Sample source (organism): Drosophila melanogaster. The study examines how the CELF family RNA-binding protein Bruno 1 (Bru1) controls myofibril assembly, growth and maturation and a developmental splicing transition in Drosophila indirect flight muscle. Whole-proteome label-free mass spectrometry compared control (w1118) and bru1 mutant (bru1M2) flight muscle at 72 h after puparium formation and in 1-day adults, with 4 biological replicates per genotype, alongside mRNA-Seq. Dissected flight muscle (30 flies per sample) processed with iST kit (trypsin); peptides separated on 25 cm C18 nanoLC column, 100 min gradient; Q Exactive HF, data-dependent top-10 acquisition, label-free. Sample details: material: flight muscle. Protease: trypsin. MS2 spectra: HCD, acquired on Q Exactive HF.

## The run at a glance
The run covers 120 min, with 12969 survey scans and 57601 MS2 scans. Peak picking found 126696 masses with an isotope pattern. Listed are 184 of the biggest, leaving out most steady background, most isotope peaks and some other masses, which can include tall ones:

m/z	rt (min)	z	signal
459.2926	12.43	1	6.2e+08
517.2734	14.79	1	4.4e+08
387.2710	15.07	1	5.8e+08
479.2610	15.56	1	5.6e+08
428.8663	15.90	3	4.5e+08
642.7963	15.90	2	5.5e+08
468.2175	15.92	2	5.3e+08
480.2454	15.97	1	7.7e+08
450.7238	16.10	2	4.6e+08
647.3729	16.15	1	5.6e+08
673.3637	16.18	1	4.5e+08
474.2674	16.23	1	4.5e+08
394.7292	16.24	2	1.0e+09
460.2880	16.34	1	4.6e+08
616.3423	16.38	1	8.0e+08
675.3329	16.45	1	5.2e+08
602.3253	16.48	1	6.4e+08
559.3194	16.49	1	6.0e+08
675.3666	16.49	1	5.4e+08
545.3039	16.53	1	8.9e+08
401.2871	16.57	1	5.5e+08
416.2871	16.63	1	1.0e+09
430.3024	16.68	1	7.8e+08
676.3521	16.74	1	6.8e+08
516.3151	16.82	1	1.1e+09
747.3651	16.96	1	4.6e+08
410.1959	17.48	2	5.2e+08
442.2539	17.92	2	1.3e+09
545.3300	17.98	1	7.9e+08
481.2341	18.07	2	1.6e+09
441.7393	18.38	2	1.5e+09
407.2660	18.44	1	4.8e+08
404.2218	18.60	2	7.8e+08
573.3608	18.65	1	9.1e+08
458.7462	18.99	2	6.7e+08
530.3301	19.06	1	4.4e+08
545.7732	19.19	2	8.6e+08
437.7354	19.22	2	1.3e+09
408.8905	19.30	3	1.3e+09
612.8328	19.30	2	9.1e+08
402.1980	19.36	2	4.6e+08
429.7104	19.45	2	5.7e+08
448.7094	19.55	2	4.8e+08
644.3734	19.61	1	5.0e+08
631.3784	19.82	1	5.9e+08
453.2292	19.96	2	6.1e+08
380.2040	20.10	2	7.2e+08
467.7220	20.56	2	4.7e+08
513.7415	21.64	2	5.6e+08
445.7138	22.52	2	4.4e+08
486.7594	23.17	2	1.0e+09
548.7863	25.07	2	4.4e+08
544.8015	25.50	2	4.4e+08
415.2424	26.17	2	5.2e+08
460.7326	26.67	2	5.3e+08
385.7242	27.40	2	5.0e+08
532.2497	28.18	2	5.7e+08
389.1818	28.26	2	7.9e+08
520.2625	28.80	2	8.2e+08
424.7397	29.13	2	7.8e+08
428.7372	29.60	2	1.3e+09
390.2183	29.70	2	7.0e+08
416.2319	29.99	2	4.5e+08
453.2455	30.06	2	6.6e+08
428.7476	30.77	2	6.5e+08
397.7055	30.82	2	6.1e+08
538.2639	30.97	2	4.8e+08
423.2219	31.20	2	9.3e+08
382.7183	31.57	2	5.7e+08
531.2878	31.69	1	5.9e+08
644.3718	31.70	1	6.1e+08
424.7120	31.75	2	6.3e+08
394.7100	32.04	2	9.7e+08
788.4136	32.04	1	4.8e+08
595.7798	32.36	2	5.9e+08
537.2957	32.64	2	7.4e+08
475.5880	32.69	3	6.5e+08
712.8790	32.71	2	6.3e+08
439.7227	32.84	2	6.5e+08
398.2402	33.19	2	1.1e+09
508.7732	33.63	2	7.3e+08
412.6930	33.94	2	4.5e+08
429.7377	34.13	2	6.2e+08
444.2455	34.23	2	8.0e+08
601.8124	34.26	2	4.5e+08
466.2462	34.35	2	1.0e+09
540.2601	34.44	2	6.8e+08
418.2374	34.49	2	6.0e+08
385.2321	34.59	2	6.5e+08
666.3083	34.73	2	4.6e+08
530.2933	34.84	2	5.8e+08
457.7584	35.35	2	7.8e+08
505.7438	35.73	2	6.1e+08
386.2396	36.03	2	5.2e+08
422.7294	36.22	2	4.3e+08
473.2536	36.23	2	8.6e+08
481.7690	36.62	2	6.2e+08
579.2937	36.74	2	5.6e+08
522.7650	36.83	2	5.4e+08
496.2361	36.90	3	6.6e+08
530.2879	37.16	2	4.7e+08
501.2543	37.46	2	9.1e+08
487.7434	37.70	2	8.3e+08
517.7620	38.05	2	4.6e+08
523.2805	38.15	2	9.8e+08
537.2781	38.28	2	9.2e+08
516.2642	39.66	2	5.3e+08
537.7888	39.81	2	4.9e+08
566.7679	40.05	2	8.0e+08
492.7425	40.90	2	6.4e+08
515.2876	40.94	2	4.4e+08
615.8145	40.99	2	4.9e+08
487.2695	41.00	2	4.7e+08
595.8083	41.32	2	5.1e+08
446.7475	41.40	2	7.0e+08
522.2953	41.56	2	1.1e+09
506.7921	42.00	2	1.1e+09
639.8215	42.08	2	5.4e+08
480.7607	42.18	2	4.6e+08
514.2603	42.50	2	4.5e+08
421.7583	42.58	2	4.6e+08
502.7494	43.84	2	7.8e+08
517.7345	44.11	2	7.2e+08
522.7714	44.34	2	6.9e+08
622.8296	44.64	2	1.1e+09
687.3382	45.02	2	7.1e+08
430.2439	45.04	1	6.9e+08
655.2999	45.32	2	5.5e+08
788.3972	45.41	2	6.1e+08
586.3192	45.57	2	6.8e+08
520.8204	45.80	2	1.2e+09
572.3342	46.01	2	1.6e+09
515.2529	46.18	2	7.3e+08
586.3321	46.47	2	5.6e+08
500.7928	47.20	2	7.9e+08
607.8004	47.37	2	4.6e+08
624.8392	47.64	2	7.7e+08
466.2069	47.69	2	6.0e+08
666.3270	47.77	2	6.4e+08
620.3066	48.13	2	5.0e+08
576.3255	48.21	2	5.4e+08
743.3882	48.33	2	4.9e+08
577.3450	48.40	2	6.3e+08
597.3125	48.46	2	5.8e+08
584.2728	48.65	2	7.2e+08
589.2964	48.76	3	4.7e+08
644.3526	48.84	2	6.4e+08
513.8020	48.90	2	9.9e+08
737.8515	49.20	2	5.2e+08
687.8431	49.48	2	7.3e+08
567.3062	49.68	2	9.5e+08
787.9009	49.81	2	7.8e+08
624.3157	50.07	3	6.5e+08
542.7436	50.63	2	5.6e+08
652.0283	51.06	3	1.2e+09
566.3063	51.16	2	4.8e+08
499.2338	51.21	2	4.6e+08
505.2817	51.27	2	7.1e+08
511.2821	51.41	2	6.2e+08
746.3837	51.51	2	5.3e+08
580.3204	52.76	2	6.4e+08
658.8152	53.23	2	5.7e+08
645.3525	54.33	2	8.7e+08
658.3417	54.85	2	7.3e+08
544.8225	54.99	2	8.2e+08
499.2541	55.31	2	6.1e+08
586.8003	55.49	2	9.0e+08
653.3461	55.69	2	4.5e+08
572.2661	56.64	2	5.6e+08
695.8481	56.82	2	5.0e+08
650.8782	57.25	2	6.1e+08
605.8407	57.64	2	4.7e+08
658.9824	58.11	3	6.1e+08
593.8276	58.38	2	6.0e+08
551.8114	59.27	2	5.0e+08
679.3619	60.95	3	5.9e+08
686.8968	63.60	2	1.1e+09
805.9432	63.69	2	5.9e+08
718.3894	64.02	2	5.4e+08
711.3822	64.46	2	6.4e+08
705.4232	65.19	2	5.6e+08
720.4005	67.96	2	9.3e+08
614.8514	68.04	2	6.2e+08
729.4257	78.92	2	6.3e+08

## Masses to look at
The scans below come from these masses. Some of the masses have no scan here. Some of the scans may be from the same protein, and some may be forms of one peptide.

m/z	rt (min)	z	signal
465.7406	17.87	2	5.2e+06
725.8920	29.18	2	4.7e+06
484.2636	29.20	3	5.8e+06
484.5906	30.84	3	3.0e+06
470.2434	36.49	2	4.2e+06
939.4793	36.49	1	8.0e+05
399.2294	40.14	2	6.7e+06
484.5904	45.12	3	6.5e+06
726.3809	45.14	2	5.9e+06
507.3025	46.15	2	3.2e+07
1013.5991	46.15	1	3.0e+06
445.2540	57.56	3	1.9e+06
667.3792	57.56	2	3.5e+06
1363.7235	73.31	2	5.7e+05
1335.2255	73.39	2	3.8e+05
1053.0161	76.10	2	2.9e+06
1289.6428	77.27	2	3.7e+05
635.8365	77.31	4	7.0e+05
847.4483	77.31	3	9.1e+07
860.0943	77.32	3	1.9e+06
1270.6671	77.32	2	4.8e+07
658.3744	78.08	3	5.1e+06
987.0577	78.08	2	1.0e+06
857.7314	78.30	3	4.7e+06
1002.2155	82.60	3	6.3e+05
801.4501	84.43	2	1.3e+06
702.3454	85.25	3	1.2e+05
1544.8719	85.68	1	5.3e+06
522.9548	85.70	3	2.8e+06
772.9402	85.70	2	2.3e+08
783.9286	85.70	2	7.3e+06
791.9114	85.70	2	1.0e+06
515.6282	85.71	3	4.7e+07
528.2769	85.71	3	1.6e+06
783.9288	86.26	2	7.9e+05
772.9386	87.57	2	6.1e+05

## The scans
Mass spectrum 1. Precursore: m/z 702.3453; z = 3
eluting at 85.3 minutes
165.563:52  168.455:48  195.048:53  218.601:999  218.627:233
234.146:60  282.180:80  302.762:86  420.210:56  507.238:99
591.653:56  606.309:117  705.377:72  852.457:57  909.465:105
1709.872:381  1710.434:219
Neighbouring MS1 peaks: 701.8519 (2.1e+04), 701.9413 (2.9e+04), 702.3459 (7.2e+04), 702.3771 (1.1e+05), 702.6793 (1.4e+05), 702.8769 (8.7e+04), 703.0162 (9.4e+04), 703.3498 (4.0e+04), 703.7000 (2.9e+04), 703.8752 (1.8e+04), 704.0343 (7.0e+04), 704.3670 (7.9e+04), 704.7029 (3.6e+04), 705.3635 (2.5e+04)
What each peak is: 234.146 y2, 420.210 y4, 507.238 y5, 606.309 y6, 705.377 y7, 852.457 y8, 909.465 y9
Call: AVNASYSDAGLFGFVVSADSK, 0.90

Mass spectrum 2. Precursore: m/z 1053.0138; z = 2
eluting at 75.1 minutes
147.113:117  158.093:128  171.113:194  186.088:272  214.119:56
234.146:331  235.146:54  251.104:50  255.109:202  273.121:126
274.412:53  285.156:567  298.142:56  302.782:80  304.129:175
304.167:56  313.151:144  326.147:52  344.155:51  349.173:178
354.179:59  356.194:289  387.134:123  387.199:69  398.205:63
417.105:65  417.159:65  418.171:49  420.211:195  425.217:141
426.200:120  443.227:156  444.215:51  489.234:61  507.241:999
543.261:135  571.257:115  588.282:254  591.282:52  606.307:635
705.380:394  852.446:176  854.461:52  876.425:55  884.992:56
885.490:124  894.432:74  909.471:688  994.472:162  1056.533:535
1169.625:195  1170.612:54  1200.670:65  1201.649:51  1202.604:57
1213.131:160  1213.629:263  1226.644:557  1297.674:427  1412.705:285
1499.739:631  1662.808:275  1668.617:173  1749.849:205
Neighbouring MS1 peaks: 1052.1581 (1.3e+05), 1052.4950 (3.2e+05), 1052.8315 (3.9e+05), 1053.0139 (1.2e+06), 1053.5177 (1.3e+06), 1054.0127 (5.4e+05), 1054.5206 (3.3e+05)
The same neutral mass as scan 1, in a different charge state, but 10 min earlier. The peaks in common include scan 1's y2, y4, y5, y6, y7, y8 and y9.
What each peak is: 147.113 y1, 158.093 NA-CO internal, 171.113 b2, 186.088 NA internal, 214.119 VN internal, 234.146 y2, 251.104 SY internal, 255.109 NAS-H2O internal, 273.121 NAS internal, 285.156 b3, 304.167 GFV internal, 349.173 y3, 356.194 b4, 420.211 y4, 425.217 b5-H2O, 426.200 b5-NH3, 443.227 b5, 489.234 y5-H2O, 507.241 y5, 588.282 b6-H2O, 606.307 y6, 705.380 y7, 852.446 y8, 909.471 y9, 1056.533 y10, 1169.625 y11, 1226.644 y12, 1297.674 y13, 1412.705 y14, 1662.808 y16, 1749.849 y17
Call: AVNASYSDAGLFGFVVSADSK, 0.99

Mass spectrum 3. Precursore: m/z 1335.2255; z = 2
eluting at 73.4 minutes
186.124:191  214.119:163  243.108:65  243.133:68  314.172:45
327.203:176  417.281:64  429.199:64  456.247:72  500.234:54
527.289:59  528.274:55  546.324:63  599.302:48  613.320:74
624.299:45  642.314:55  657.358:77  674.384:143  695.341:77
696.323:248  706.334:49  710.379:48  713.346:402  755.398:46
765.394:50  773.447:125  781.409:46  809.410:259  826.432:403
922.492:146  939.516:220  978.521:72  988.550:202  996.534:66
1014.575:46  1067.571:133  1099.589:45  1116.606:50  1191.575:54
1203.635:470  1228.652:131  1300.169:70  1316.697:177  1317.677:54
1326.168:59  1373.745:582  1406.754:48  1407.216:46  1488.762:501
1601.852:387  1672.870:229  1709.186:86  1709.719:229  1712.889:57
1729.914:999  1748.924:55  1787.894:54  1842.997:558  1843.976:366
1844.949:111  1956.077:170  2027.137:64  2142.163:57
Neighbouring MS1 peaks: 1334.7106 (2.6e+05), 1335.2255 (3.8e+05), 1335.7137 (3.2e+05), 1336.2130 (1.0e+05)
What each peak is: 186.124 a2, 214.119 b2, 243.133 LE internal, 314.172 LEA internal, 327.203 b3, 417.281 y4, 429.199 LEAD internal, 456.247 b4, 527.289 b5, 546.324 y5, 624.299 b6-H2O, 642.314 b6, 657.358 y6-NH3, 674.384 y6, 695.341 b7-H2O, 696.323 b7-NH3, 713.346 b7, 773.447 y7, 809.410 b8-NH3, 826.432 b8, 922.492 b9-NH3, 939.516 b9, 978.521 b10-H2O, 988.550 y9, 996.534 b10, 1067.571 b11, 1099.589 y10-NH3, 1116.606 y10, 1203.635 y11, 1316.697 y12, 1373.745 y13, 1488.762 y14, 1601.852 y15, 1672.870 y16, 1712.889 y17-NH3, 1729.914 y17, 1842.997 y18, 1956.077 y19, 2027.137 y20, 2142.163 y21
Call: NVLEADALLGAIDGISQSQVQEAAKK isolated at M+1, 0.90

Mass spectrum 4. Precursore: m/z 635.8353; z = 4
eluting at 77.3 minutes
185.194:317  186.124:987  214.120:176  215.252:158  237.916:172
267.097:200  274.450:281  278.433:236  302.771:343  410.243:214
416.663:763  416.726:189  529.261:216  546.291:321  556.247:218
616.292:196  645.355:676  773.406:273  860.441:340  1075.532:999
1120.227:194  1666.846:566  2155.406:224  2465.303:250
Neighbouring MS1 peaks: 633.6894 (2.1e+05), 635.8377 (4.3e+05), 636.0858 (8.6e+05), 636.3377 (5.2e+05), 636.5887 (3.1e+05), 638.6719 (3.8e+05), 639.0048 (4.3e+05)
What each peak is: 186.124 a2, 214.120 b2, 529.261 y5-NH3, 546.291 y5, 645.355 y6, 773.406 y7, 860.441 y8, 1075.532 y10
Call: NVLEADALLGAIDGISQSQVQEAAK, 0.90

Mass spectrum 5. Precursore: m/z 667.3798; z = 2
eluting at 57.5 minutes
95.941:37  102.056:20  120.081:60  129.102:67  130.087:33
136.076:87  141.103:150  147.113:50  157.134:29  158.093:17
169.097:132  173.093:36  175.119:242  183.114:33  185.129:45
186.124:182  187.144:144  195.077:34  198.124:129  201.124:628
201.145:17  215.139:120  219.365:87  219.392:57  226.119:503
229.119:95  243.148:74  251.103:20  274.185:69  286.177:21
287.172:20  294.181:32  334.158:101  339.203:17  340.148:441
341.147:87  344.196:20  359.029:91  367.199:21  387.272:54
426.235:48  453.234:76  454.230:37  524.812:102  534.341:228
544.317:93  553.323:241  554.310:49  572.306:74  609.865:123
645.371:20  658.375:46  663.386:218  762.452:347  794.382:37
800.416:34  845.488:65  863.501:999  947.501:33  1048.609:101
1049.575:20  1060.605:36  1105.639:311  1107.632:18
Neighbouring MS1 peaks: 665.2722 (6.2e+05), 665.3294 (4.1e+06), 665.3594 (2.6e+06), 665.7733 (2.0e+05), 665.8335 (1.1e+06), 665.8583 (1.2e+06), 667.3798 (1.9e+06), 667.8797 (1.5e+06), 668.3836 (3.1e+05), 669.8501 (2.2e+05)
What each peak is: 102.056 immonium E, 120.081 immonium F, 158.093 y1-NH3, 175.119 y1, 201.124 a2, 229.119 b2, 243.148 GK[+57.0215] internal, 274.185 y2, 287.172 K[+57.0215]T internal, 344.196 GK[+57.0215]T internal, 387.272 y3, 454.230 b4-NH3, 524.812 y8^2, 534.341 y4, 544.317 y9-H2O^2, 553.323 y9^2, 572.306 b5, 609.865 y10^2, 645.371 y5-H2O, 658.375 precursor-H2O^2, 663.386 y5, 762.452 y6, 800.416 b7, 845.488 y7-H2O, 863.501 y7, 1048.609 y8, 1105.639 y9
Call: DIGK[+57.0215]TVEFLVR, 0.90

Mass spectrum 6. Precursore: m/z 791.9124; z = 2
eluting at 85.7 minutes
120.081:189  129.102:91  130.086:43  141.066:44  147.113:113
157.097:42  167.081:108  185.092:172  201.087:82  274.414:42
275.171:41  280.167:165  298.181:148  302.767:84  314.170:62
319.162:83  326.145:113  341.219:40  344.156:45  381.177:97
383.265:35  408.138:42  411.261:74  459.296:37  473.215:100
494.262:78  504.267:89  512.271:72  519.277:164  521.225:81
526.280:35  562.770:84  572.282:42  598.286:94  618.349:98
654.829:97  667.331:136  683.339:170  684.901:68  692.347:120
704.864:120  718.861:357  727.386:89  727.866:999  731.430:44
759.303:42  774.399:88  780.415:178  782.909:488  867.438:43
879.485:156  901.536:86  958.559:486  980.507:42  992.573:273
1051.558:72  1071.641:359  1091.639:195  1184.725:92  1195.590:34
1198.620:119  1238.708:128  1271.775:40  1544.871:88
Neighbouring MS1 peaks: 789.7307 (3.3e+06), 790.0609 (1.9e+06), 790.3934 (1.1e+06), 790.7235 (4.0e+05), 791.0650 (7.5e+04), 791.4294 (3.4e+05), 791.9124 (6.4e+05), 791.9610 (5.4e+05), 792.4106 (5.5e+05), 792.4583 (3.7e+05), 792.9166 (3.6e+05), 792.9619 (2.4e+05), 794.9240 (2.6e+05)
What each peak is: 120.081 immonium F, 129.102 y1-H2O, 130.086 y1-NH3, 147.113 y1, 201.087 b2, 275.171 y3, 314.170 b3, 459.296 y5, 526.280 y10^2, 727.386 y14^2, 782.909 precursor-H2O^2, 867.438 y8, 980.507 y9, 1051.558 y10, 1195.590 b11, 1198.620 y11
Call: EALAFAILEQALGAK plus a calcium ion in place of two protons (+37.947 Da), site not determined, 0.75

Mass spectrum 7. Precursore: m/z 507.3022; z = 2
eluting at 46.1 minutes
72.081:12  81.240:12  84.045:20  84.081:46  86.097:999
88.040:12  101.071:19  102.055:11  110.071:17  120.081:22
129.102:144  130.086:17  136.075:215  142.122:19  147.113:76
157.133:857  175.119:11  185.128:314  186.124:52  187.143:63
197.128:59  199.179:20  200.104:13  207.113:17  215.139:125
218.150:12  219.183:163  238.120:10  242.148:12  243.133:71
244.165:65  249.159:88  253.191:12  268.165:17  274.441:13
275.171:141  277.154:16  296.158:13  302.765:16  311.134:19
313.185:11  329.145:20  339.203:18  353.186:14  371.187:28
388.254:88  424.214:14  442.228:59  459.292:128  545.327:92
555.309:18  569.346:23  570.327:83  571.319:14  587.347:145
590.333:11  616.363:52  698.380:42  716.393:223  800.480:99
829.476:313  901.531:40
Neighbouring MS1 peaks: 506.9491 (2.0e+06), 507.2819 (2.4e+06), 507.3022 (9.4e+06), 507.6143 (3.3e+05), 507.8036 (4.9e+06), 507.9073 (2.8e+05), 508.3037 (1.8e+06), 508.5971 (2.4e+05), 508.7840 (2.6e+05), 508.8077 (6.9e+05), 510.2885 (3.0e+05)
What each peak is: 84.045 immonium E-H2O, 84.081 immonium K-NH3, 86.097 immonium L/I, 101.071 immonium Q, 102.055 immonium E, 129.102 y1-H2O, 130.086 y1-NH3, 147.113 y1, 157.133 a2, 185.128 b2, 200.104 QA internal, 215.139 LE-CO internal, 218.150 y2, 242.148 ALG internal, 243.133 LE internal, 275.171 y3, 311.134 EQA-H2O internal, 313.185 QAL internal, 329.145 EQA internal, 388.254 y4, 442.228 LEQA internal, 459.292 y5, 555.309 b5, 570.327 y6-NH3, 587.347 y6, 698.380 y7-H2O, 716.393 y7, 829.476 y8
Call: AILEQALGAK, 0.99

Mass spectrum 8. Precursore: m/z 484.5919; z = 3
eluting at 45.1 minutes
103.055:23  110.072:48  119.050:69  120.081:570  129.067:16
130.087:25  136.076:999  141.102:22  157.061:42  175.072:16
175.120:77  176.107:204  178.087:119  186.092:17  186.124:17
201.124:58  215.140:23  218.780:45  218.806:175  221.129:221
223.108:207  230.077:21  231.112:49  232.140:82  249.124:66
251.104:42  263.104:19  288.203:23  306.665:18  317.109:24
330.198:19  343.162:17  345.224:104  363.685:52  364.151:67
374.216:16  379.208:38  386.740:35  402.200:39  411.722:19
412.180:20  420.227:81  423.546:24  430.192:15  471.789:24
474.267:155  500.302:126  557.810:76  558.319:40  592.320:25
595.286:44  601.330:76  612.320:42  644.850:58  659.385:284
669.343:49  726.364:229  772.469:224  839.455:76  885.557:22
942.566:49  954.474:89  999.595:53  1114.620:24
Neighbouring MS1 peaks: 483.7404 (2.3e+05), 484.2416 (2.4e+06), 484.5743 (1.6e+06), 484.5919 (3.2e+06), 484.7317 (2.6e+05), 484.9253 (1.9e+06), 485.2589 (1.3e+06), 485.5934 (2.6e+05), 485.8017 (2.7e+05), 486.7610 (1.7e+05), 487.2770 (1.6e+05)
What each peak is: 136.076 immonium Y, 157.061 SS-H2O internal, 175.072 SS internal, 175.120 y1, 223.108 a2, 230.077 DGG internal, 232.140 y2, 251.104 b2, 317.109 SDGG internal, 330.198 y5^2, 343.162 DGGL internal, 345.224 y3, 386.740 y6^2, 471.789 y8^2, 474.267 y4, 500.302 y9^2, 557.810 y10^2, 592.320 y11-H2O^2, 601.330 y11^2, 644.850 y12^2, 659.385 y5, 772.469 y6, 885.557 y7, 942.566 y8, 999.595 y9, 1114.620 y10
Call: YSSDGGLIK[+57.0215]EIGR, 0.90

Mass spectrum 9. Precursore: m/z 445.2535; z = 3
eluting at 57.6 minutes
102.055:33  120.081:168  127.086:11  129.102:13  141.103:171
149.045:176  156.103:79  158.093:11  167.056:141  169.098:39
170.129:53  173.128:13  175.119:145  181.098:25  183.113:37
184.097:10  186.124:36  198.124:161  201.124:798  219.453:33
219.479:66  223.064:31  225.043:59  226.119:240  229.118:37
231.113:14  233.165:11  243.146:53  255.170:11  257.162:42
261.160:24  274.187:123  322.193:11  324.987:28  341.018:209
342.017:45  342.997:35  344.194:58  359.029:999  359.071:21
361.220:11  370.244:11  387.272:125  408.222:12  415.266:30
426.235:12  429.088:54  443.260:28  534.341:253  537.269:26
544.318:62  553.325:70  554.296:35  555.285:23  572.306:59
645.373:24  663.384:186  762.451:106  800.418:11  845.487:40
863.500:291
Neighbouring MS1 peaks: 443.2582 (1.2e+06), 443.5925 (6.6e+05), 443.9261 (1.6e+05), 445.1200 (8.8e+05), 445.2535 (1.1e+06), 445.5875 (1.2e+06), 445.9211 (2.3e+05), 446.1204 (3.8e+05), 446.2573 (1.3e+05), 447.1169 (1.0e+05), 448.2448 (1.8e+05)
The same neutral mass as scan 5, at another charge and at about the same time. Shared peaks include scan 5's y1, y2, y3, y4, y5, y6, y7 and y9^2.
What each peak is: 102.055 immonium E, 120.081 immonium F, 158.093 y1-NH3, 175.119 y1, 201.124 a2, 229.118 b2, 233.165 FL-CO internal, 243.146 GK[+57.0215] internal, 257.162 y2-NH3, 261.160 FL internal, 274.187 y2, 344.194 GK[+57.0215]T internal, 370.244 y3-NH3, 387.272 y3, 443.260 GK[+57.0215]TV internal, 534.341 y4, 544.318 y9-H2O^2, 553.325 y9^2, 554.296 b5-H2O, 572.306 b5, 645.373 y5-H2O, 663.384 y5, 762.451 y6, 800.418 b7, 845.487 y7-H2O, 863.500 y7
Call: DIGK[+57.0215]TVEFLVR, 0.70

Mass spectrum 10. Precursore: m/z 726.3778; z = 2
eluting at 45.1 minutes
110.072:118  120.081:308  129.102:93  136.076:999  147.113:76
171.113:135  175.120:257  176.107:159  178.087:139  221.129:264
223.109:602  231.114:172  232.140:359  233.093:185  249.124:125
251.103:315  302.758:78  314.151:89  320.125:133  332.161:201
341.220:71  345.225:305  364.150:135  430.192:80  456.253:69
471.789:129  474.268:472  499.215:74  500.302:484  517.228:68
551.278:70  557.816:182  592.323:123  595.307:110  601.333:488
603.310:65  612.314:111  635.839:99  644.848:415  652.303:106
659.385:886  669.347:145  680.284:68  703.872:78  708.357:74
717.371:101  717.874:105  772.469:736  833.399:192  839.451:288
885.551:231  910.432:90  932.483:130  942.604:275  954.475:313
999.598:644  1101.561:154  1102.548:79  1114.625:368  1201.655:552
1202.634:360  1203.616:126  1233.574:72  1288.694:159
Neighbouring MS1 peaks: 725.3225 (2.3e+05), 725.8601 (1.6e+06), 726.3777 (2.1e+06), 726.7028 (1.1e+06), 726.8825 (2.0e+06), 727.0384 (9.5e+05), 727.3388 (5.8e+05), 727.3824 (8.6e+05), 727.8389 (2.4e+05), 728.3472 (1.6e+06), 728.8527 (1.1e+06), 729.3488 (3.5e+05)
Same neutral mass as scan 8, in a different charge state and at about the same time. The peaks in common include that scan's y7, y8^2, y9, y9^2, y10, y10^2, y11^2 and y12^2.
What each peak is: 136.076 immonium Y, 171.113 GL internal, 175.120 y1, 223.109 a2, 232.140 y2, 233.093 b2-H2O, 251.103 b2, 320.125 b3-H2O, 341.220 GGLI internal, 345.225 y3, 456.253 y4-H2O, 471.789 y8^2, 474.268 y4, 500.302 y9^2, 557.816 y10^2, 592.323 y11-H2O^2, 601.333 y11^2, 635.839 y12-H2O^2, 644.848 y12^2, 659.385 y5, 680.284 b7, 717.371 precursor-H2O^2, 717.874 precursor-H2O^2 M+1, 772.469 y6, 885.551 y7, 999.598 y9, 1114.625 y10, 1201.655 y11, 1288.694 y12
Call: YSSDGGLIK[+57.0215]EIGR, 0.75

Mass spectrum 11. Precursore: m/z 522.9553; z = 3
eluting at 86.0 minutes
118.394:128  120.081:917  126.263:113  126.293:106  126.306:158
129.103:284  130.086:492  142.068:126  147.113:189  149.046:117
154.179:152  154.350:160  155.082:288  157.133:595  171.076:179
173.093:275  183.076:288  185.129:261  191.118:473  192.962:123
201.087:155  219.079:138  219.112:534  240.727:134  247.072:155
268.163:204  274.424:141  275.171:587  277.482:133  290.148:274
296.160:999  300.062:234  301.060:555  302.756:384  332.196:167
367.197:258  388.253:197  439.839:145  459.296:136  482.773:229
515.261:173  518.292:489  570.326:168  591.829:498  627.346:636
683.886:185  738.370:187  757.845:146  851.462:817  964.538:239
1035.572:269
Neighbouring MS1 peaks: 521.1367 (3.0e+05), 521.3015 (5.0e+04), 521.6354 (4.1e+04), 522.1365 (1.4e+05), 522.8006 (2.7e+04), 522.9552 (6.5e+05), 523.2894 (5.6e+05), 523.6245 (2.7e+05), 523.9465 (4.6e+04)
Compared with scan 7, the neutral mass is about 553.25 Da heavier. The peaks in common include scan 7's y1, y3, y4 and y5.
What each peak is: 120.081 immonium F, 129.103 y1-H2O, 130.086 y1-NH3, 147.113 y1, 157.133 AL-CO internal, 173.093 a2, 183.076 b2-H2O, 185.129 AL internal, 191.118 AF-CO internal, 201.087 b2, 219.112 AF internal, 275.171 y3, 290.148 AFA internal, 296.160 b3-H2O, 332.196 LAF internal, 367.197 b4-H2O, 388.253 y4, 459.296 y5, 482.773 y9^2, 518.292 y10^2, 570.326 y6-NH3, 591.829 y11^2, 627.346 y12^2, 683.886 y13^2, 738.370 y7, 851.462 y8, 964.538 y9, 1035.572 y10
Call: EALAFAILEQALGAK plus a sodium ion in place of a proton (+21.982 Da), site not determined, 0.90

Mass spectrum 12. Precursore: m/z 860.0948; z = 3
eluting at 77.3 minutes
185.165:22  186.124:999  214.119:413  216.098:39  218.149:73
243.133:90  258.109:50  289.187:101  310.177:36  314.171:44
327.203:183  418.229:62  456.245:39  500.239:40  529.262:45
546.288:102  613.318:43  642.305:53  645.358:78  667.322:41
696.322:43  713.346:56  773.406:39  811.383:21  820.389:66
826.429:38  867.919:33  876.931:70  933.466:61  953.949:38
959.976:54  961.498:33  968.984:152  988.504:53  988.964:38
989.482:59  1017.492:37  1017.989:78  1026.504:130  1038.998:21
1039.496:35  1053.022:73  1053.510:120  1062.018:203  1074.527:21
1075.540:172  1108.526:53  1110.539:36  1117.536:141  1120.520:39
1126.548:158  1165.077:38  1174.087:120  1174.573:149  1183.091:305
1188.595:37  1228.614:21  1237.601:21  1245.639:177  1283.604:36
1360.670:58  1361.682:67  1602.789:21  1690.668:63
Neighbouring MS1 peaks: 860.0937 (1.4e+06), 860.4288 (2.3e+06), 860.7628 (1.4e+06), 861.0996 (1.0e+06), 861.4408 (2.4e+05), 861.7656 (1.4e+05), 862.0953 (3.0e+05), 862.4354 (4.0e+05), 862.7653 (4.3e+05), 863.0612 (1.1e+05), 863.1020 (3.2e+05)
Compared with scan 4, the neutral mass is about 37.95 Da heavier. The peaks in common include scan 4's b2, y5, y6, y7 and y10.
What each peak is: 186.124 a2, 214.119 b2, 216.098 SQ internal, 218.149 y2, 243.133 LE internal, 258.109 QE internal, 289.187 y3, 310.177 b3-NH3, 314.171 LEA internal, 327.203 b3, 418.229 y4, 456.245 b4, 529.262 y5-NH3, 546.288 y5, 642.305 b6, 645.358 y6, 696.322 b7-NH3, 713.346 b7, 773.406 y7, 811.383 y16-H2O^2, 820.389 y16^2, 826.429 b8, 867.919 y17-H2O^2, 876.931 y17^2, 933.466 y18^2, 959.976 y19-H2O^2, 968.984 y19^2, 988.504 y9, 1017.492 y20-H2O^2, 1017.989 y20-NH3^2, 1026.504 y20^2, 1053.022 y21-H2O^2, 1053.510 y21-NH3^2, 1062.018 y21^2, 1075.540 y10, 1117.536 y22-H2O^2, 1126.548 y22^2, 1174.087 y23-H2O^2, 1174.573 y23-NH3^2, 1183.091 y23^2, 1228.614 y12-NH3, 1245.639 y12
Call: NVLEADALLGAIDGISQSQVQEAAK with a calcium ion in place of two protons (+37.947 Da) (unlocalised), 0.90

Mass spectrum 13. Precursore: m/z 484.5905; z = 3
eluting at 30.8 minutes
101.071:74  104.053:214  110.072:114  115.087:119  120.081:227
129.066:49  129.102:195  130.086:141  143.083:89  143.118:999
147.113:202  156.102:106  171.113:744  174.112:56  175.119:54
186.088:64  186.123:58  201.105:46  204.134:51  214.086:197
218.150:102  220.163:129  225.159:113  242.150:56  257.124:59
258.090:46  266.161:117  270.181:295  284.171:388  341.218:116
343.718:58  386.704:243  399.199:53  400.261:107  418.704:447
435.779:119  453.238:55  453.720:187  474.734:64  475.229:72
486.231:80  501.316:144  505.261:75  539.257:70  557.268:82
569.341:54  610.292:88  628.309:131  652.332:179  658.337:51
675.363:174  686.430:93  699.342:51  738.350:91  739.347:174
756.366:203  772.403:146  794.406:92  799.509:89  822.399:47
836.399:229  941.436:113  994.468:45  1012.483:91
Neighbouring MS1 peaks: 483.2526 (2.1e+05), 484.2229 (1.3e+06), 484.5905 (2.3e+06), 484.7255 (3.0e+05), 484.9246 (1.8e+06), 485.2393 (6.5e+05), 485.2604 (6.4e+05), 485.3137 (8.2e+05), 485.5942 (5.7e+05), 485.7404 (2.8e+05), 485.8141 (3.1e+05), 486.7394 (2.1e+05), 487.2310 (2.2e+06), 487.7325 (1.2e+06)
What each peak is: 101.071 immonium Q, 110.072 immonium H, 115.087 AA-CO internal, 129.066 AG internal, 129.102 y1-H2O, 130.086 y1-NH3, 143.083 AA internal, 143.118 a2, 147.113 y1, 171.113 b2, 186.088 GQ internal, 242.150 AVA internal, 257.124 AGQ internal, 266.161 y2-H2O, 270.181 b3, 284.171 y2, 341.218 b4, 399.199 y3, 486.231 y4, 539.257 y5-H2O, 557.268 y5, 610.292 y6-H2O, 628.309 y6, 699.342 y7, 738.350 y8-H2O, 756.366 y8, 941.436 y10, 994.468 y11-H2O, 1012.483 y11
Call: AVVAVAGQGAAASN[+0.9840]HK, 0.99

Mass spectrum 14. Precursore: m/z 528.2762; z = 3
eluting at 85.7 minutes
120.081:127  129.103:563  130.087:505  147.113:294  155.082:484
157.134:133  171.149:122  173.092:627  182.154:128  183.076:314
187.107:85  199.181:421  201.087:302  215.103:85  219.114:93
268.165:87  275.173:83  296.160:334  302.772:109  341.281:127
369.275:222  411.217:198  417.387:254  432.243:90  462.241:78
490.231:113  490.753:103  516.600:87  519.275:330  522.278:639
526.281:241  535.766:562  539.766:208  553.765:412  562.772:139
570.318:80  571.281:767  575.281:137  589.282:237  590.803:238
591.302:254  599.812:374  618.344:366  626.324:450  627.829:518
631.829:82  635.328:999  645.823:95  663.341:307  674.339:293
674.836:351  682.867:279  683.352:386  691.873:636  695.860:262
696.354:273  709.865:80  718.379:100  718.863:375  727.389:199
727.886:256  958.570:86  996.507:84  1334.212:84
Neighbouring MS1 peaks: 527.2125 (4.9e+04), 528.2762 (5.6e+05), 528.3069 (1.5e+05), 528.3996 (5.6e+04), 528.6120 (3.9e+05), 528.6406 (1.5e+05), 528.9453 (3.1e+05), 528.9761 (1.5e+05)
Relative to scan 11, the neutral mass is about 15.96 Da heavier. The peaks in common include scan 11's b2, y1 and y3. Moved by the same mass, divided by the ion's charge: that scan's y9^2 to 490.753, y10^2 to 526.281, y11^2 to 599.812, y12^2 to 635.328, y13^2 to 691.873.
What each peak is: 120.081 immonium F, 129.103 y1-H2O, 130.087 y1-NH3, 147.113 y1, 173.092 a2, 183.076 b2-H2O, 201.087 b2, 219.114 AF internal, 275.173 y3, 296.160 b3-H2O, 490.753 y9^2, 522.278 precursor-H2O^3, 526.281 y10^2, 570.318 y6-NH3, 590.803 y11-H2O^2, 591.302 y11-NH3^2, 599.812 y11^2, 626.324 y12-H2O^2, 635.328 y12^2, 682.867 y13-H2O^2, 683.352 y13-NH3^2, 691.873 y13^2, 718.379 y14-H2O^2, 727.389 y14^2, 727.886 y14^2 M+1
Call: EALAFAILEQALGAK and a calcium ion in place of two protons (+37.947 Da), position not fixed by the fragments, 0.90

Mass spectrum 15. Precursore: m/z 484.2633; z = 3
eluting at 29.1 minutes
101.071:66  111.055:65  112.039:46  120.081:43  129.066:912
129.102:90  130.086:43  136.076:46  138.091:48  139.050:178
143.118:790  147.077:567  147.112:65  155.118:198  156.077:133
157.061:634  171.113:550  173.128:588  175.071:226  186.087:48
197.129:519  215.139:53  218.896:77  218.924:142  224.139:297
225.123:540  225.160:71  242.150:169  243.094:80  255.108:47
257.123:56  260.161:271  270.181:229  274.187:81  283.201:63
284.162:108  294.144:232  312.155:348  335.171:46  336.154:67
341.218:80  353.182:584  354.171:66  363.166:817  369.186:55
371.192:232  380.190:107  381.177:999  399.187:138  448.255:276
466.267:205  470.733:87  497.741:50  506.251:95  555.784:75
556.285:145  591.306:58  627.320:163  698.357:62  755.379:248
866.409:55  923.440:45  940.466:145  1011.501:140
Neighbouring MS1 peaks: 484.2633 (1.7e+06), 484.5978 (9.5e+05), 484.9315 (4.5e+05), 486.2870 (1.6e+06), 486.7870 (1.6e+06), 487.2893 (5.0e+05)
Against scan 13, the neutral mass is about 0.98 Da lighter. The peaks in common include scan 13's b2, b3, b4 and y1. Shifted by that mass: that scan's y5 to 556.285, y6 to 627.320, y7 to 698.357, y8 to 755.379, y10 to 940.466.
What each peak is: 101.071 immonium Q, 129.102 y1-H2O, 130.086 y1-NH3, 143.118 a2, 147.112 y1, 171.113 b2, 242.150 AVA internal, 257.123 AGQ internal, 270.181 b3, 341.218 b4, 369.186 y8-H2O^2, 470.733 y10^2, 497.741 y11-NH3^2, 506.251 y11^2, 555.784 y12^2, 556.285 y5, 591.306 y13^2, 627.320 y6, 698.357 y7, 755.379 y8, 866.409 y9-NH3, 923.440 y10-NH3, 940.466 y10, 1011.501 y11
Call: AVVAVAGQGAAASNHK, 0.99

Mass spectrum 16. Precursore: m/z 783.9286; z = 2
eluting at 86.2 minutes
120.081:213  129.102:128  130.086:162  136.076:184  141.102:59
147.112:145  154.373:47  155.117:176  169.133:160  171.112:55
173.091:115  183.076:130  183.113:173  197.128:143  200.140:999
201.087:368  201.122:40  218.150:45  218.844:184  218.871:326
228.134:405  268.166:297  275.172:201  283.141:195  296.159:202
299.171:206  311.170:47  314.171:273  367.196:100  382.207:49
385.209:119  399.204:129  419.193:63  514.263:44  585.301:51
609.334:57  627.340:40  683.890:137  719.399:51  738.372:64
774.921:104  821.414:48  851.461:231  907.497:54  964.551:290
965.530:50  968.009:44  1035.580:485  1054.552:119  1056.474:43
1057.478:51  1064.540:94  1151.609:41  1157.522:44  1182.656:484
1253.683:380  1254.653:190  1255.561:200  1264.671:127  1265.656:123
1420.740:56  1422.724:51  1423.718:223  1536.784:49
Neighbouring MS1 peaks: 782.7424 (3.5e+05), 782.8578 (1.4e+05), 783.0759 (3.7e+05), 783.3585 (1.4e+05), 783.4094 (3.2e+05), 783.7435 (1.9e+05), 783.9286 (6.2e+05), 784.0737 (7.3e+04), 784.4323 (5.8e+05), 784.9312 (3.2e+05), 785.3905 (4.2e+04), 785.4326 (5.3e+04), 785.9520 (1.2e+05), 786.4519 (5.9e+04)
Same neutral mass as scan 11, at another charge and at about the same time. The peaks in common include scan 11's y1, y3, y7, y8, y9, y10, y12^2 and y13^2.
What each peak is: 120.081 immonium F, 129.102 y1-H2O, 130.086 y1-NH3, 147.112 y1, 171.112 LG internal, 173.091 a2, 183.076 b2-H2O, 200.140 y2-H2O, 201.087 b2, 201.122 y2-NH3, 218.150 y2, 275.172 y3, 296.159 b3-H2O, 314.171 b3, 367.196 b4-H2O, 385.209 b4, 514.263 b5-H2O, 585.301 b6-H2O, 627.340 y12^2, 683.890 y13^2, 719.399 y14^2, 738.372 y7, 774.921 precursor-H2O^2, 851.461 y8, 964.551 y9, 1035.580 y10, 1182.656 y11, 1253.683 y12, 1420.740 b14
Call: EALAFAILEQALGAK with a sodium ion in place of a proton (+21.982 Da); the site is not settled, 0.90

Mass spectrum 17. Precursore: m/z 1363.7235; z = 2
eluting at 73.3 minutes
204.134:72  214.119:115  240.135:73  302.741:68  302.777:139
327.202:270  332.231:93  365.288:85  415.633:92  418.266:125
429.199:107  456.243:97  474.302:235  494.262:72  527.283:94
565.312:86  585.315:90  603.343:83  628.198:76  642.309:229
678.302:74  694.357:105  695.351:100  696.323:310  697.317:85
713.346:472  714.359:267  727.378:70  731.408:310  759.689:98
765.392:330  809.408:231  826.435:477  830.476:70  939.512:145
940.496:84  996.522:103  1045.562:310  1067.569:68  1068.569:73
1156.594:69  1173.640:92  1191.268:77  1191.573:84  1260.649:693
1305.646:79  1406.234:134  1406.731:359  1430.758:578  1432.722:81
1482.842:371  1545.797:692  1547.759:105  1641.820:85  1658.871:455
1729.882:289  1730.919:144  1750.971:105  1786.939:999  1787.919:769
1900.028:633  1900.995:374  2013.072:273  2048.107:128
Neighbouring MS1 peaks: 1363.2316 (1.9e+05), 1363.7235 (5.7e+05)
What each peak is: 214.119 b2, 327.202 b3, 429.199 LEAD internal, 456.243 b4, 527.283 b5, 642.309 b6, 696.323 b7-NH3, 713.346 b7, 809.408 b8-NH3, 826.435 b8, 939.512 b9, 996.522 b10, 1067.569 b11, 1068.569 b11 M+1, 1156.594 y10-H2O, 1641.820 y15-H2O, 1730.919 y16, 1787.919 y17, 1900.995 y18
Call: NVLEADALLGAIDGISQSQVQEAAK[+58.0055]K, 0.30

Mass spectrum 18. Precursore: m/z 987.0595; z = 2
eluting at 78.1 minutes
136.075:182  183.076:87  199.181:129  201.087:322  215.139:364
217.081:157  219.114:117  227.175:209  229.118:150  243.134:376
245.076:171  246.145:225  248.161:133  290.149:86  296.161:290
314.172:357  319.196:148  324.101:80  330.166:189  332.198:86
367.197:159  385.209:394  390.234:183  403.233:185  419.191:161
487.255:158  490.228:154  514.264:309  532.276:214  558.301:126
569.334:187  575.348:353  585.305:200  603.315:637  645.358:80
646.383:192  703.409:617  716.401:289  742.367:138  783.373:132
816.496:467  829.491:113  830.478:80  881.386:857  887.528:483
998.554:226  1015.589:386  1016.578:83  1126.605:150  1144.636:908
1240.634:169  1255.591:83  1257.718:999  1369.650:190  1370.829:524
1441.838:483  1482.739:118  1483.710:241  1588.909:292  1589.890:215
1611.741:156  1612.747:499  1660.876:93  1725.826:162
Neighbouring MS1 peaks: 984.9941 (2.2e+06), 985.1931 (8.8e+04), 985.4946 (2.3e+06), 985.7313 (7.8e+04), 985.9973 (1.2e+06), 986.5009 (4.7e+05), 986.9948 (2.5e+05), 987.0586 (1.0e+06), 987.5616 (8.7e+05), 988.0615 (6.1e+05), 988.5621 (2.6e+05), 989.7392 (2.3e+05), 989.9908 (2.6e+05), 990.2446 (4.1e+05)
Compared with scan 11, this peptide measures about 406.26 Da heavier. Shared peaks include that scan's b2. Shifted by that mass, divided by the ion's charge: scan 11's y7 to 1144.636 (y11 here), y8 to 1257.718 (y12 here), y10 to 1441.838 (y14 here), y12^2 to 830.478 (y16^2 here).
What each peak is: 183.076 b2-H2O, 199.181 IL-CO internal, 201.087 b2, 215.139 LE-CO internal, 219.114 AF internal, 227.175 IL internal, 243.134 LE internal, 248.161 y2, 290.149 AFA internal, 296.161 b3-H2O, 314.172 b3, 319.196 y3, 332.198 LAF internal, 367.197 b4-H2O, 385.209 b4, 390.234 y4, 403.233 ALAF internal, 514.264 b5-H2O, 532.276 b5, 575.348 y5, 585.305 b6-H2O, 603.315 b6, 646.383 y6, 703.409 y7, 716.401 b7, 816.496 y8, 829.491 b8, 830.478 y16^2, 887.528 y9, 998.554 y10-NH3, 1015.589 y10, 1144.636 y11, 1257.718 y12, 1441.838 y14, 1588.909 y15
Call: EALAFAILEQALGAK[+57.0215]AATK, 0.90

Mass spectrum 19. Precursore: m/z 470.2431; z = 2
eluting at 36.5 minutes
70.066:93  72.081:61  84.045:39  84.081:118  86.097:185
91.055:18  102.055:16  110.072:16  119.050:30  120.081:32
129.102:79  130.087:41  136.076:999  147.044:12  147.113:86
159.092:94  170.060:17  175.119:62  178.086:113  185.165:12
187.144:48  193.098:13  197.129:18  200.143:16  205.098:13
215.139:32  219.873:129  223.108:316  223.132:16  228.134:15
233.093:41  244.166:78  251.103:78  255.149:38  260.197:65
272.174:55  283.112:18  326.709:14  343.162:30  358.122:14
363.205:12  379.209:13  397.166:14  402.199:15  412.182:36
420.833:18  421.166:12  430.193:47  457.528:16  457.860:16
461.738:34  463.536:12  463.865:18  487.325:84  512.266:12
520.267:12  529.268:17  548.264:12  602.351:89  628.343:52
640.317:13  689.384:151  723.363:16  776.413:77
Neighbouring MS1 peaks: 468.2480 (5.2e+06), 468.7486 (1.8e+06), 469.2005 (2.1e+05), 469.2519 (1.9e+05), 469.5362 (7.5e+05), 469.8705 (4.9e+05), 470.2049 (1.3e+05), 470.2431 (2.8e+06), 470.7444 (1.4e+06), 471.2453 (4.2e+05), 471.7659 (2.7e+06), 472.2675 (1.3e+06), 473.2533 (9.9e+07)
Compared with scan 8, this peptide measures about 512.28 Da lighter. Shared peaks include scan 8's b2. Moved by the same mass, divided by the ion's charge: that scan's y9 to 487.325 (y5 here), y9^2 to 244.166 (y5^2 here), y10 to 602.351 (y6 here).
What each peak is: 84.081 immonium K-NH3, 86.097 immonium L/I, 129.102 y1-H2O, 130.087 y1-NH3, 136.076 immonium Y, 147.113 y1, 223.108 a2, 228.134 GGL internal, 233.093 b2-H2O, 244.166 y5^2, 251.103 b2, 260.197 y2, 343.162 DGGL internal, 487.325 y5, 602.351 y6, 689.384 y7, 776.413 y8
Call: YSSDGGLIK, 0.99

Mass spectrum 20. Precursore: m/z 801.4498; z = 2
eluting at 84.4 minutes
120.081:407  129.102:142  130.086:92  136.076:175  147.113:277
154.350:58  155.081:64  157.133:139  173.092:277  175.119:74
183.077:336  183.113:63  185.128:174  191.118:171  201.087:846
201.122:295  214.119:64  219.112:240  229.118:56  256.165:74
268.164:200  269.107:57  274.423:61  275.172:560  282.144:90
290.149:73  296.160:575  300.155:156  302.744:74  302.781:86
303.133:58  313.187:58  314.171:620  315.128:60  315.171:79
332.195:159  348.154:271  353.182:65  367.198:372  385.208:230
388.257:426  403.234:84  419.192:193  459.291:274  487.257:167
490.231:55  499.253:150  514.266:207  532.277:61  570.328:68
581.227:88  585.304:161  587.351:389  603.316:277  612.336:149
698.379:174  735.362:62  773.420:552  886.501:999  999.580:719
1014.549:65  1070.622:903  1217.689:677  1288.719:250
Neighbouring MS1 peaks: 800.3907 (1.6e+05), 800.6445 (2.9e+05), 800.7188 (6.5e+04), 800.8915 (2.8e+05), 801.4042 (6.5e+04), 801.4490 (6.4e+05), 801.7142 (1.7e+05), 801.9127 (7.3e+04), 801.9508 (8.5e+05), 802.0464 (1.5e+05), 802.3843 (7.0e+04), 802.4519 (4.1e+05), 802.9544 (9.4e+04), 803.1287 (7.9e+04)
Compared with scan 14, this peptide measures about 19.08 Da heavier. The peaks in common include that scan's b2, y1 and y3.
What each peak is: 120.081 immonium F, 129.102 y1-H2O, 130.086 y1-NH3, 147.113 y1, 157.133 AL-CO internal, 173.092 a2, 183.077 b2-H2O, 185.128 AL internal, 191.118 AF-CO internal, 201.087 b2, 201.122 y2-NH3, 219.112 AF internal, 256.165 ALA internal, 275.172 y3, 282.144 LE[+57.0215]-H2O internal, 290.149 AFA internal, 296.160 b3-H2O, 300.155 LE[+57.0215] internal, 313.187 QAL internal, 314.171 b3, 315.128 E[+57.0215]Q internal, 332.195 LAF internal, 367.198 b4-H2O, 385.208 b4, 388.257 y4, 403.234 ALAF internal, 459.291 y5, 499.253 LE[+57.0215]QA internal, 514.266 b5-H2O, 532.277 b5, 570.328 y6-NH3, 585.304 b6-H2O, 587.351 y6, 603.316 b6, 773.420 y7, 886.501 y8, 999.580 y9, 1070.622 y10, 1217.689 y11, 1288.719 y12
Call: EALAFAILE[+57.0215]QALGAK, 0.75

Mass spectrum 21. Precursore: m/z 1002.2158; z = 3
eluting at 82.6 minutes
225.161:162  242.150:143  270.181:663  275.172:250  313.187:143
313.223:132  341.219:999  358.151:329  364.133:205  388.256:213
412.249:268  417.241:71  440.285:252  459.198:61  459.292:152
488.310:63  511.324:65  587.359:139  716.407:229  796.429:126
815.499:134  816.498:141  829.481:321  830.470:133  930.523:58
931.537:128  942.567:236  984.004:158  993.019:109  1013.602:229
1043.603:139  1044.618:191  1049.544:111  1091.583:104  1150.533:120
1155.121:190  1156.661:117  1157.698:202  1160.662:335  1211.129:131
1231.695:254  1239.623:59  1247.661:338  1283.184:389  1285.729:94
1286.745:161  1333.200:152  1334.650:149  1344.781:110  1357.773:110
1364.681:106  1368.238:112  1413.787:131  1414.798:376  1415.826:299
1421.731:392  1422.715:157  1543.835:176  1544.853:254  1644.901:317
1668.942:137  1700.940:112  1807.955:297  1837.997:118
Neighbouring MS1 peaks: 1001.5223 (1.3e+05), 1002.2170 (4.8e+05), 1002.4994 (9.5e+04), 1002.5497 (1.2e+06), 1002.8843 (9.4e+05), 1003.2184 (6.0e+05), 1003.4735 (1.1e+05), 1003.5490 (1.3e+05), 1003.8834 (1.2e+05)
Relative to scan 15, the neutral mass is about 1553.86 Da heavier. Shared peaks include that scan's b3 and b4. Moved by the same mass, divided by the ion's charge: that scan's y1 to 1700.940 (y16 here), y10^2 to 1247.661 (y25^2 here), y11^2 to 1283.184 (y26^2 here), y13^2 to 1368.238 (y28^2 here).
What each peak is: 242.150 AVA internal, 270.181 b3, 275.172 y3, 313.187 QAL internal, 313.223 a4, 341.219 b4, 388.256 y4, 440.285 b5, 459.292 y5, 511.324 b6, 587.359 y6, 716.407 y7, 829.481 y8, 942.567 y9, 1013.602 y10, 1155.121 y23^2, 1160.662 y11, 1231.695 y12, 1247.661 y25^2, 1283.184 y26^2, 1344.781 y13, 1368.238 y28^2, 1415.826 y14, 1544.853 y15, 1700.940 y16, 1837.997 y17
Call: AVVAVAGQGAAASNHK[+27.9949]EALAFAILEQALGAK, 0.90

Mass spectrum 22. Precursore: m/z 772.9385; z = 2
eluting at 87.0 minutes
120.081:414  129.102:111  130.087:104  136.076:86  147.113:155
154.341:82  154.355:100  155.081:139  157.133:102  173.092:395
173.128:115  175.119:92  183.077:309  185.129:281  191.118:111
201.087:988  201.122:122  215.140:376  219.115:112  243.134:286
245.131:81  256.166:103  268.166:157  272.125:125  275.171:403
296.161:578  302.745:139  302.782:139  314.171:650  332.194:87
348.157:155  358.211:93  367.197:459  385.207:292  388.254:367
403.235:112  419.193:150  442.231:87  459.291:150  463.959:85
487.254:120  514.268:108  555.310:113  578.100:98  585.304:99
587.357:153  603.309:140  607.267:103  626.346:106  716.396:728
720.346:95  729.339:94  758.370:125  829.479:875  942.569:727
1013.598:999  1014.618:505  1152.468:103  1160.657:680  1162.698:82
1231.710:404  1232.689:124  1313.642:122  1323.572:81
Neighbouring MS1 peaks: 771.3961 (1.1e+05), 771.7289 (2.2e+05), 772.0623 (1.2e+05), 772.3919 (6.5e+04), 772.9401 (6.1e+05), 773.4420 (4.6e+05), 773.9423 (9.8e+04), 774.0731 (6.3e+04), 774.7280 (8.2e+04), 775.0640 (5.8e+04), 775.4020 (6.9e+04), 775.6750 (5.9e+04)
Relative to scan 16, this peptide measures about 21.98 Da lighter. The peaks in common include scan 16's b2, b3, b4, y1 and y3. Shifted by that mass: scan 16's y9 to 942.569, y10 to 1013.598, y11 to 1160.657, y12 to 1231.710.
What each peak is: 120.081 immonium F, 129.102 y1-H2O, 130.087 y1-NH3, 147.113 y1, 157.133 AL-CO internal, 173.092 a2, 183.077 b2-H2O, 185.129 AL internal, 201.087 b2, 201.122 y2-NH3, 215.140 LE-CO internal, 243.134 LE internal, 256.166 ALA internal, 275.171 y3, 296.161 b3-H2O, 314.171 b3, 332.194 LAF internal, 367.197 b4-H2O, 385.207 b4, 388.254 y4, 403.235 ALAF internal, 442.231 LEQA internal, 459.291 y5, 514.268 b5-H2O, 585.304 b6-H2O, 587.357 y6, 603.309 b6, 716.396 b7, 829.479 b8, 942.569 y9, 1013.598 y10, 1160.657 y11, 1231.710 y12
Call: EALAFAILEQALGAK, 0.99

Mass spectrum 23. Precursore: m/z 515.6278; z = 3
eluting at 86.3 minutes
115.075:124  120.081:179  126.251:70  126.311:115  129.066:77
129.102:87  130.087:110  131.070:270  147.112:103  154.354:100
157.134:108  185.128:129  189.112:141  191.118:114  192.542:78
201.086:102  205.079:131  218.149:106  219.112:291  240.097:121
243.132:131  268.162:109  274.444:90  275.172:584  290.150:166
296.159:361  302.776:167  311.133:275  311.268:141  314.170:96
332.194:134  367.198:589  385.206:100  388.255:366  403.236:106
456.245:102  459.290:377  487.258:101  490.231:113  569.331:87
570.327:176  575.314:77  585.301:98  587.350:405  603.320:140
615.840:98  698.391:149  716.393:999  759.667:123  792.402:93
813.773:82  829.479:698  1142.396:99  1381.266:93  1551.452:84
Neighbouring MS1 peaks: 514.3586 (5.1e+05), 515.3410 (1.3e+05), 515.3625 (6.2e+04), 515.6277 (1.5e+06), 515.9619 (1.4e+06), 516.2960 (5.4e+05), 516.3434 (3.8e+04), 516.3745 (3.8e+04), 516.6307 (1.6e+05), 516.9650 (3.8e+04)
The same neutral mass as scan 22, at another charge. Shared peaks include that scan's b6, b7, b8, y1, y3, y4, y5 and y6.
What each peak is: 120.081 immonium F, 129.066 GA internal, 129.102 y1-H2O, 130.087 y1-NH3, 147.112 y1, 157.134 AL-CO internal, 185.128 AL internal, 191.118 AF-CO internal, 201.086 b2, 218.149 y2, 219.112 AF internal, 243.132 LE internal, 275.172 y3, 290.150 AFA internal, 296.159 b3-H2O, 314.170 b3, 332.194 LAF internal, 367.198 b4-H2O, 385.206 b4, 388.255 y4, 403.236 ALAF internal, 459.290 y5, 570.327 y6-NH3, 575.314 a6, 585.301 b6-H2O, 587.350 y6, 603.320 b6, 698.391 b7-H2O, 716.393 b7, 829.479 b8
Call: EALAFAILEQALGAK, 0.99

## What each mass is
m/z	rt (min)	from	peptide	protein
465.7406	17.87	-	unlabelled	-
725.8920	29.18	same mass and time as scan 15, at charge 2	AVVAVAGQGAAASNHK	UQCR-C2
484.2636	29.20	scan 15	AVVAVAGQGAAASNHK	UQCR-C2
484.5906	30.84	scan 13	AVVAVAGQGAAASN[+0.9840]HK	UQCR-C2
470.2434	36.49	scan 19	YSSDGGLIK	UQCR-C2
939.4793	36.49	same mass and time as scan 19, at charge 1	YSSDGGLIK	UQCR-C2
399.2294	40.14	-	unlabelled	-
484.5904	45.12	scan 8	YSSDGGLIK[+57.0215]EIGR	UQCR-C2
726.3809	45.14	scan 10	YSSDGGLIK[+57.0215]EIGR (uncertain)	UQCR-C2, if the peptide is right
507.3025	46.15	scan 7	AILEQALGAK	UQCR-C2
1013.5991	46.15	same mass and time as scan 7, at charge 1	AILEQALGAK	UQCR-C2
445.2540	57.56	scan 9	DIGK[+57.0215]TVEFLVR (uncertain)	UQCR-C2, if the peptide is right
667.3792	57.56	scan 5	DIGK[+57.0215]TVEFLVR	UQCR-C2
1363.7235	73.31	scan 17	NVLEADALLGAIDGISQSQVQEAAK[+58.0055]K (only a guess)	UQCR-C2, if the peptide is right
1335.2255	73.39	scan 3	NVLEADALLGAIDGISQSQVQEAAKK isolated at M+1	UQCR-C2
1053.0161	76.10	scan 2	AVNASYSDAGLFGFVVSADSK	UQCR-C2
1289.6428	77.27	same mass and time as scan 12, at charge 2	NVLEADALLGAIDGISQSQVQEAAK, carrying a calcium ion in place of two protons (+37.947 Da) at an undetermined site	UQCR-C2
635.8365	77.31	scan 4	NVLEADALLGAIDGISQSQVQEAAK	UQCR-C2
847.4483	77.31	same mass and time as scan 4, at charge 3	NVLEADALLGAIDGISQSQVQEAAK	UQCR-C2
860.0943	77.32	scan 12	NVLEADALLGAIDGISQSQVQEAAK, carrying a calcium ion in place of two protons (+37.947 Da) at an undetermined site	UQCR-C2
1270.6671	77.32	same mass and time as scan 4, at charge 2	NVLEADALLGAIDGISQSQVQEAAK	UQCR-C2
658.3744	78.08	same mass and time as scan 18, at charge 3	EALAFAILEQALGAK[+57.0215]AATK	UQCR-C2
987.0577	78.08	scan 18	EALAFAILEQALGAK[+57.0215]AATK	UQCR-C2
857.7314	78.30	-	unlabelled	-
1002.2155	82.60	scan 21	AVVAVAGQGAAASNHK[+27.9949]EALAFAILEQALGAK	UQCR-C2
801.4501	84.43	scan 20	EALAFAILE[+57.0215]QALGAK (uncertain)	UQCR-C2, if the peptide is right
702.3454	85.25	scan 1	AVNASYSDAGLFGFVVSADSK	UQCR-C2
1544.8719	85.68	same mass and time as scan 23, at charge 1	EALAFAILEQALGAK	UQCR-C2
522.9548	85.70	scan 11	EALAFAILEQALGAK with a sodium ion in place of a proton (+21.982 Da); the site is not settled	UQCR-C2
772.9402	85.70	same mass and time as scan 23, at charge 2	EALAFAILEQALGAK	UQCR-C2
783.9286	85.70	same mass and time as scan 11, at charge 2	EALAFAILEQALGAK and a sodium ion in place of a proton (+21.982 Da), position not fixed by the fragments	UQCR-C2
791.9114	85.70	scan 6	EALAFAILEQALGAK with a calcium ion in place of two protons (+37.947 Da); the site is not settled (uncertain)	UQCR-C2, if the peptide is right
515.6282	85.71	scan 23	EALAFAILEQALGAK	UQCR-C2
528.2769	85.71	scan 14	EALAFAILEQALGAK + a calcium ion in place of two protons (+37.947 Da) (site open)	UQCR-C2
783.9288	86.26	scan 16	EALAFAILEQALGAK plus a sodium ion in place of a proton (+21.982 Da), site not determined	UQCR-C2
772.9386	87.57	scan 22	EALAFAILEQALGAK	UQCR-C2

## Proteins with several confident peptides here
- Scans 1, 2, 3, 4, 5, 7, 8, 11, 12, 13, 14, 15, 16, 18, 19, 21, 22 and 23: 11 peptides of AT02348p (UQCR-C2, Q9VV75). These scans cover residues 256-290, 314-345, 372-384 and 391-416 of its 440 residues. Scans 6, 9, 10, 17 and 20 may belong here too.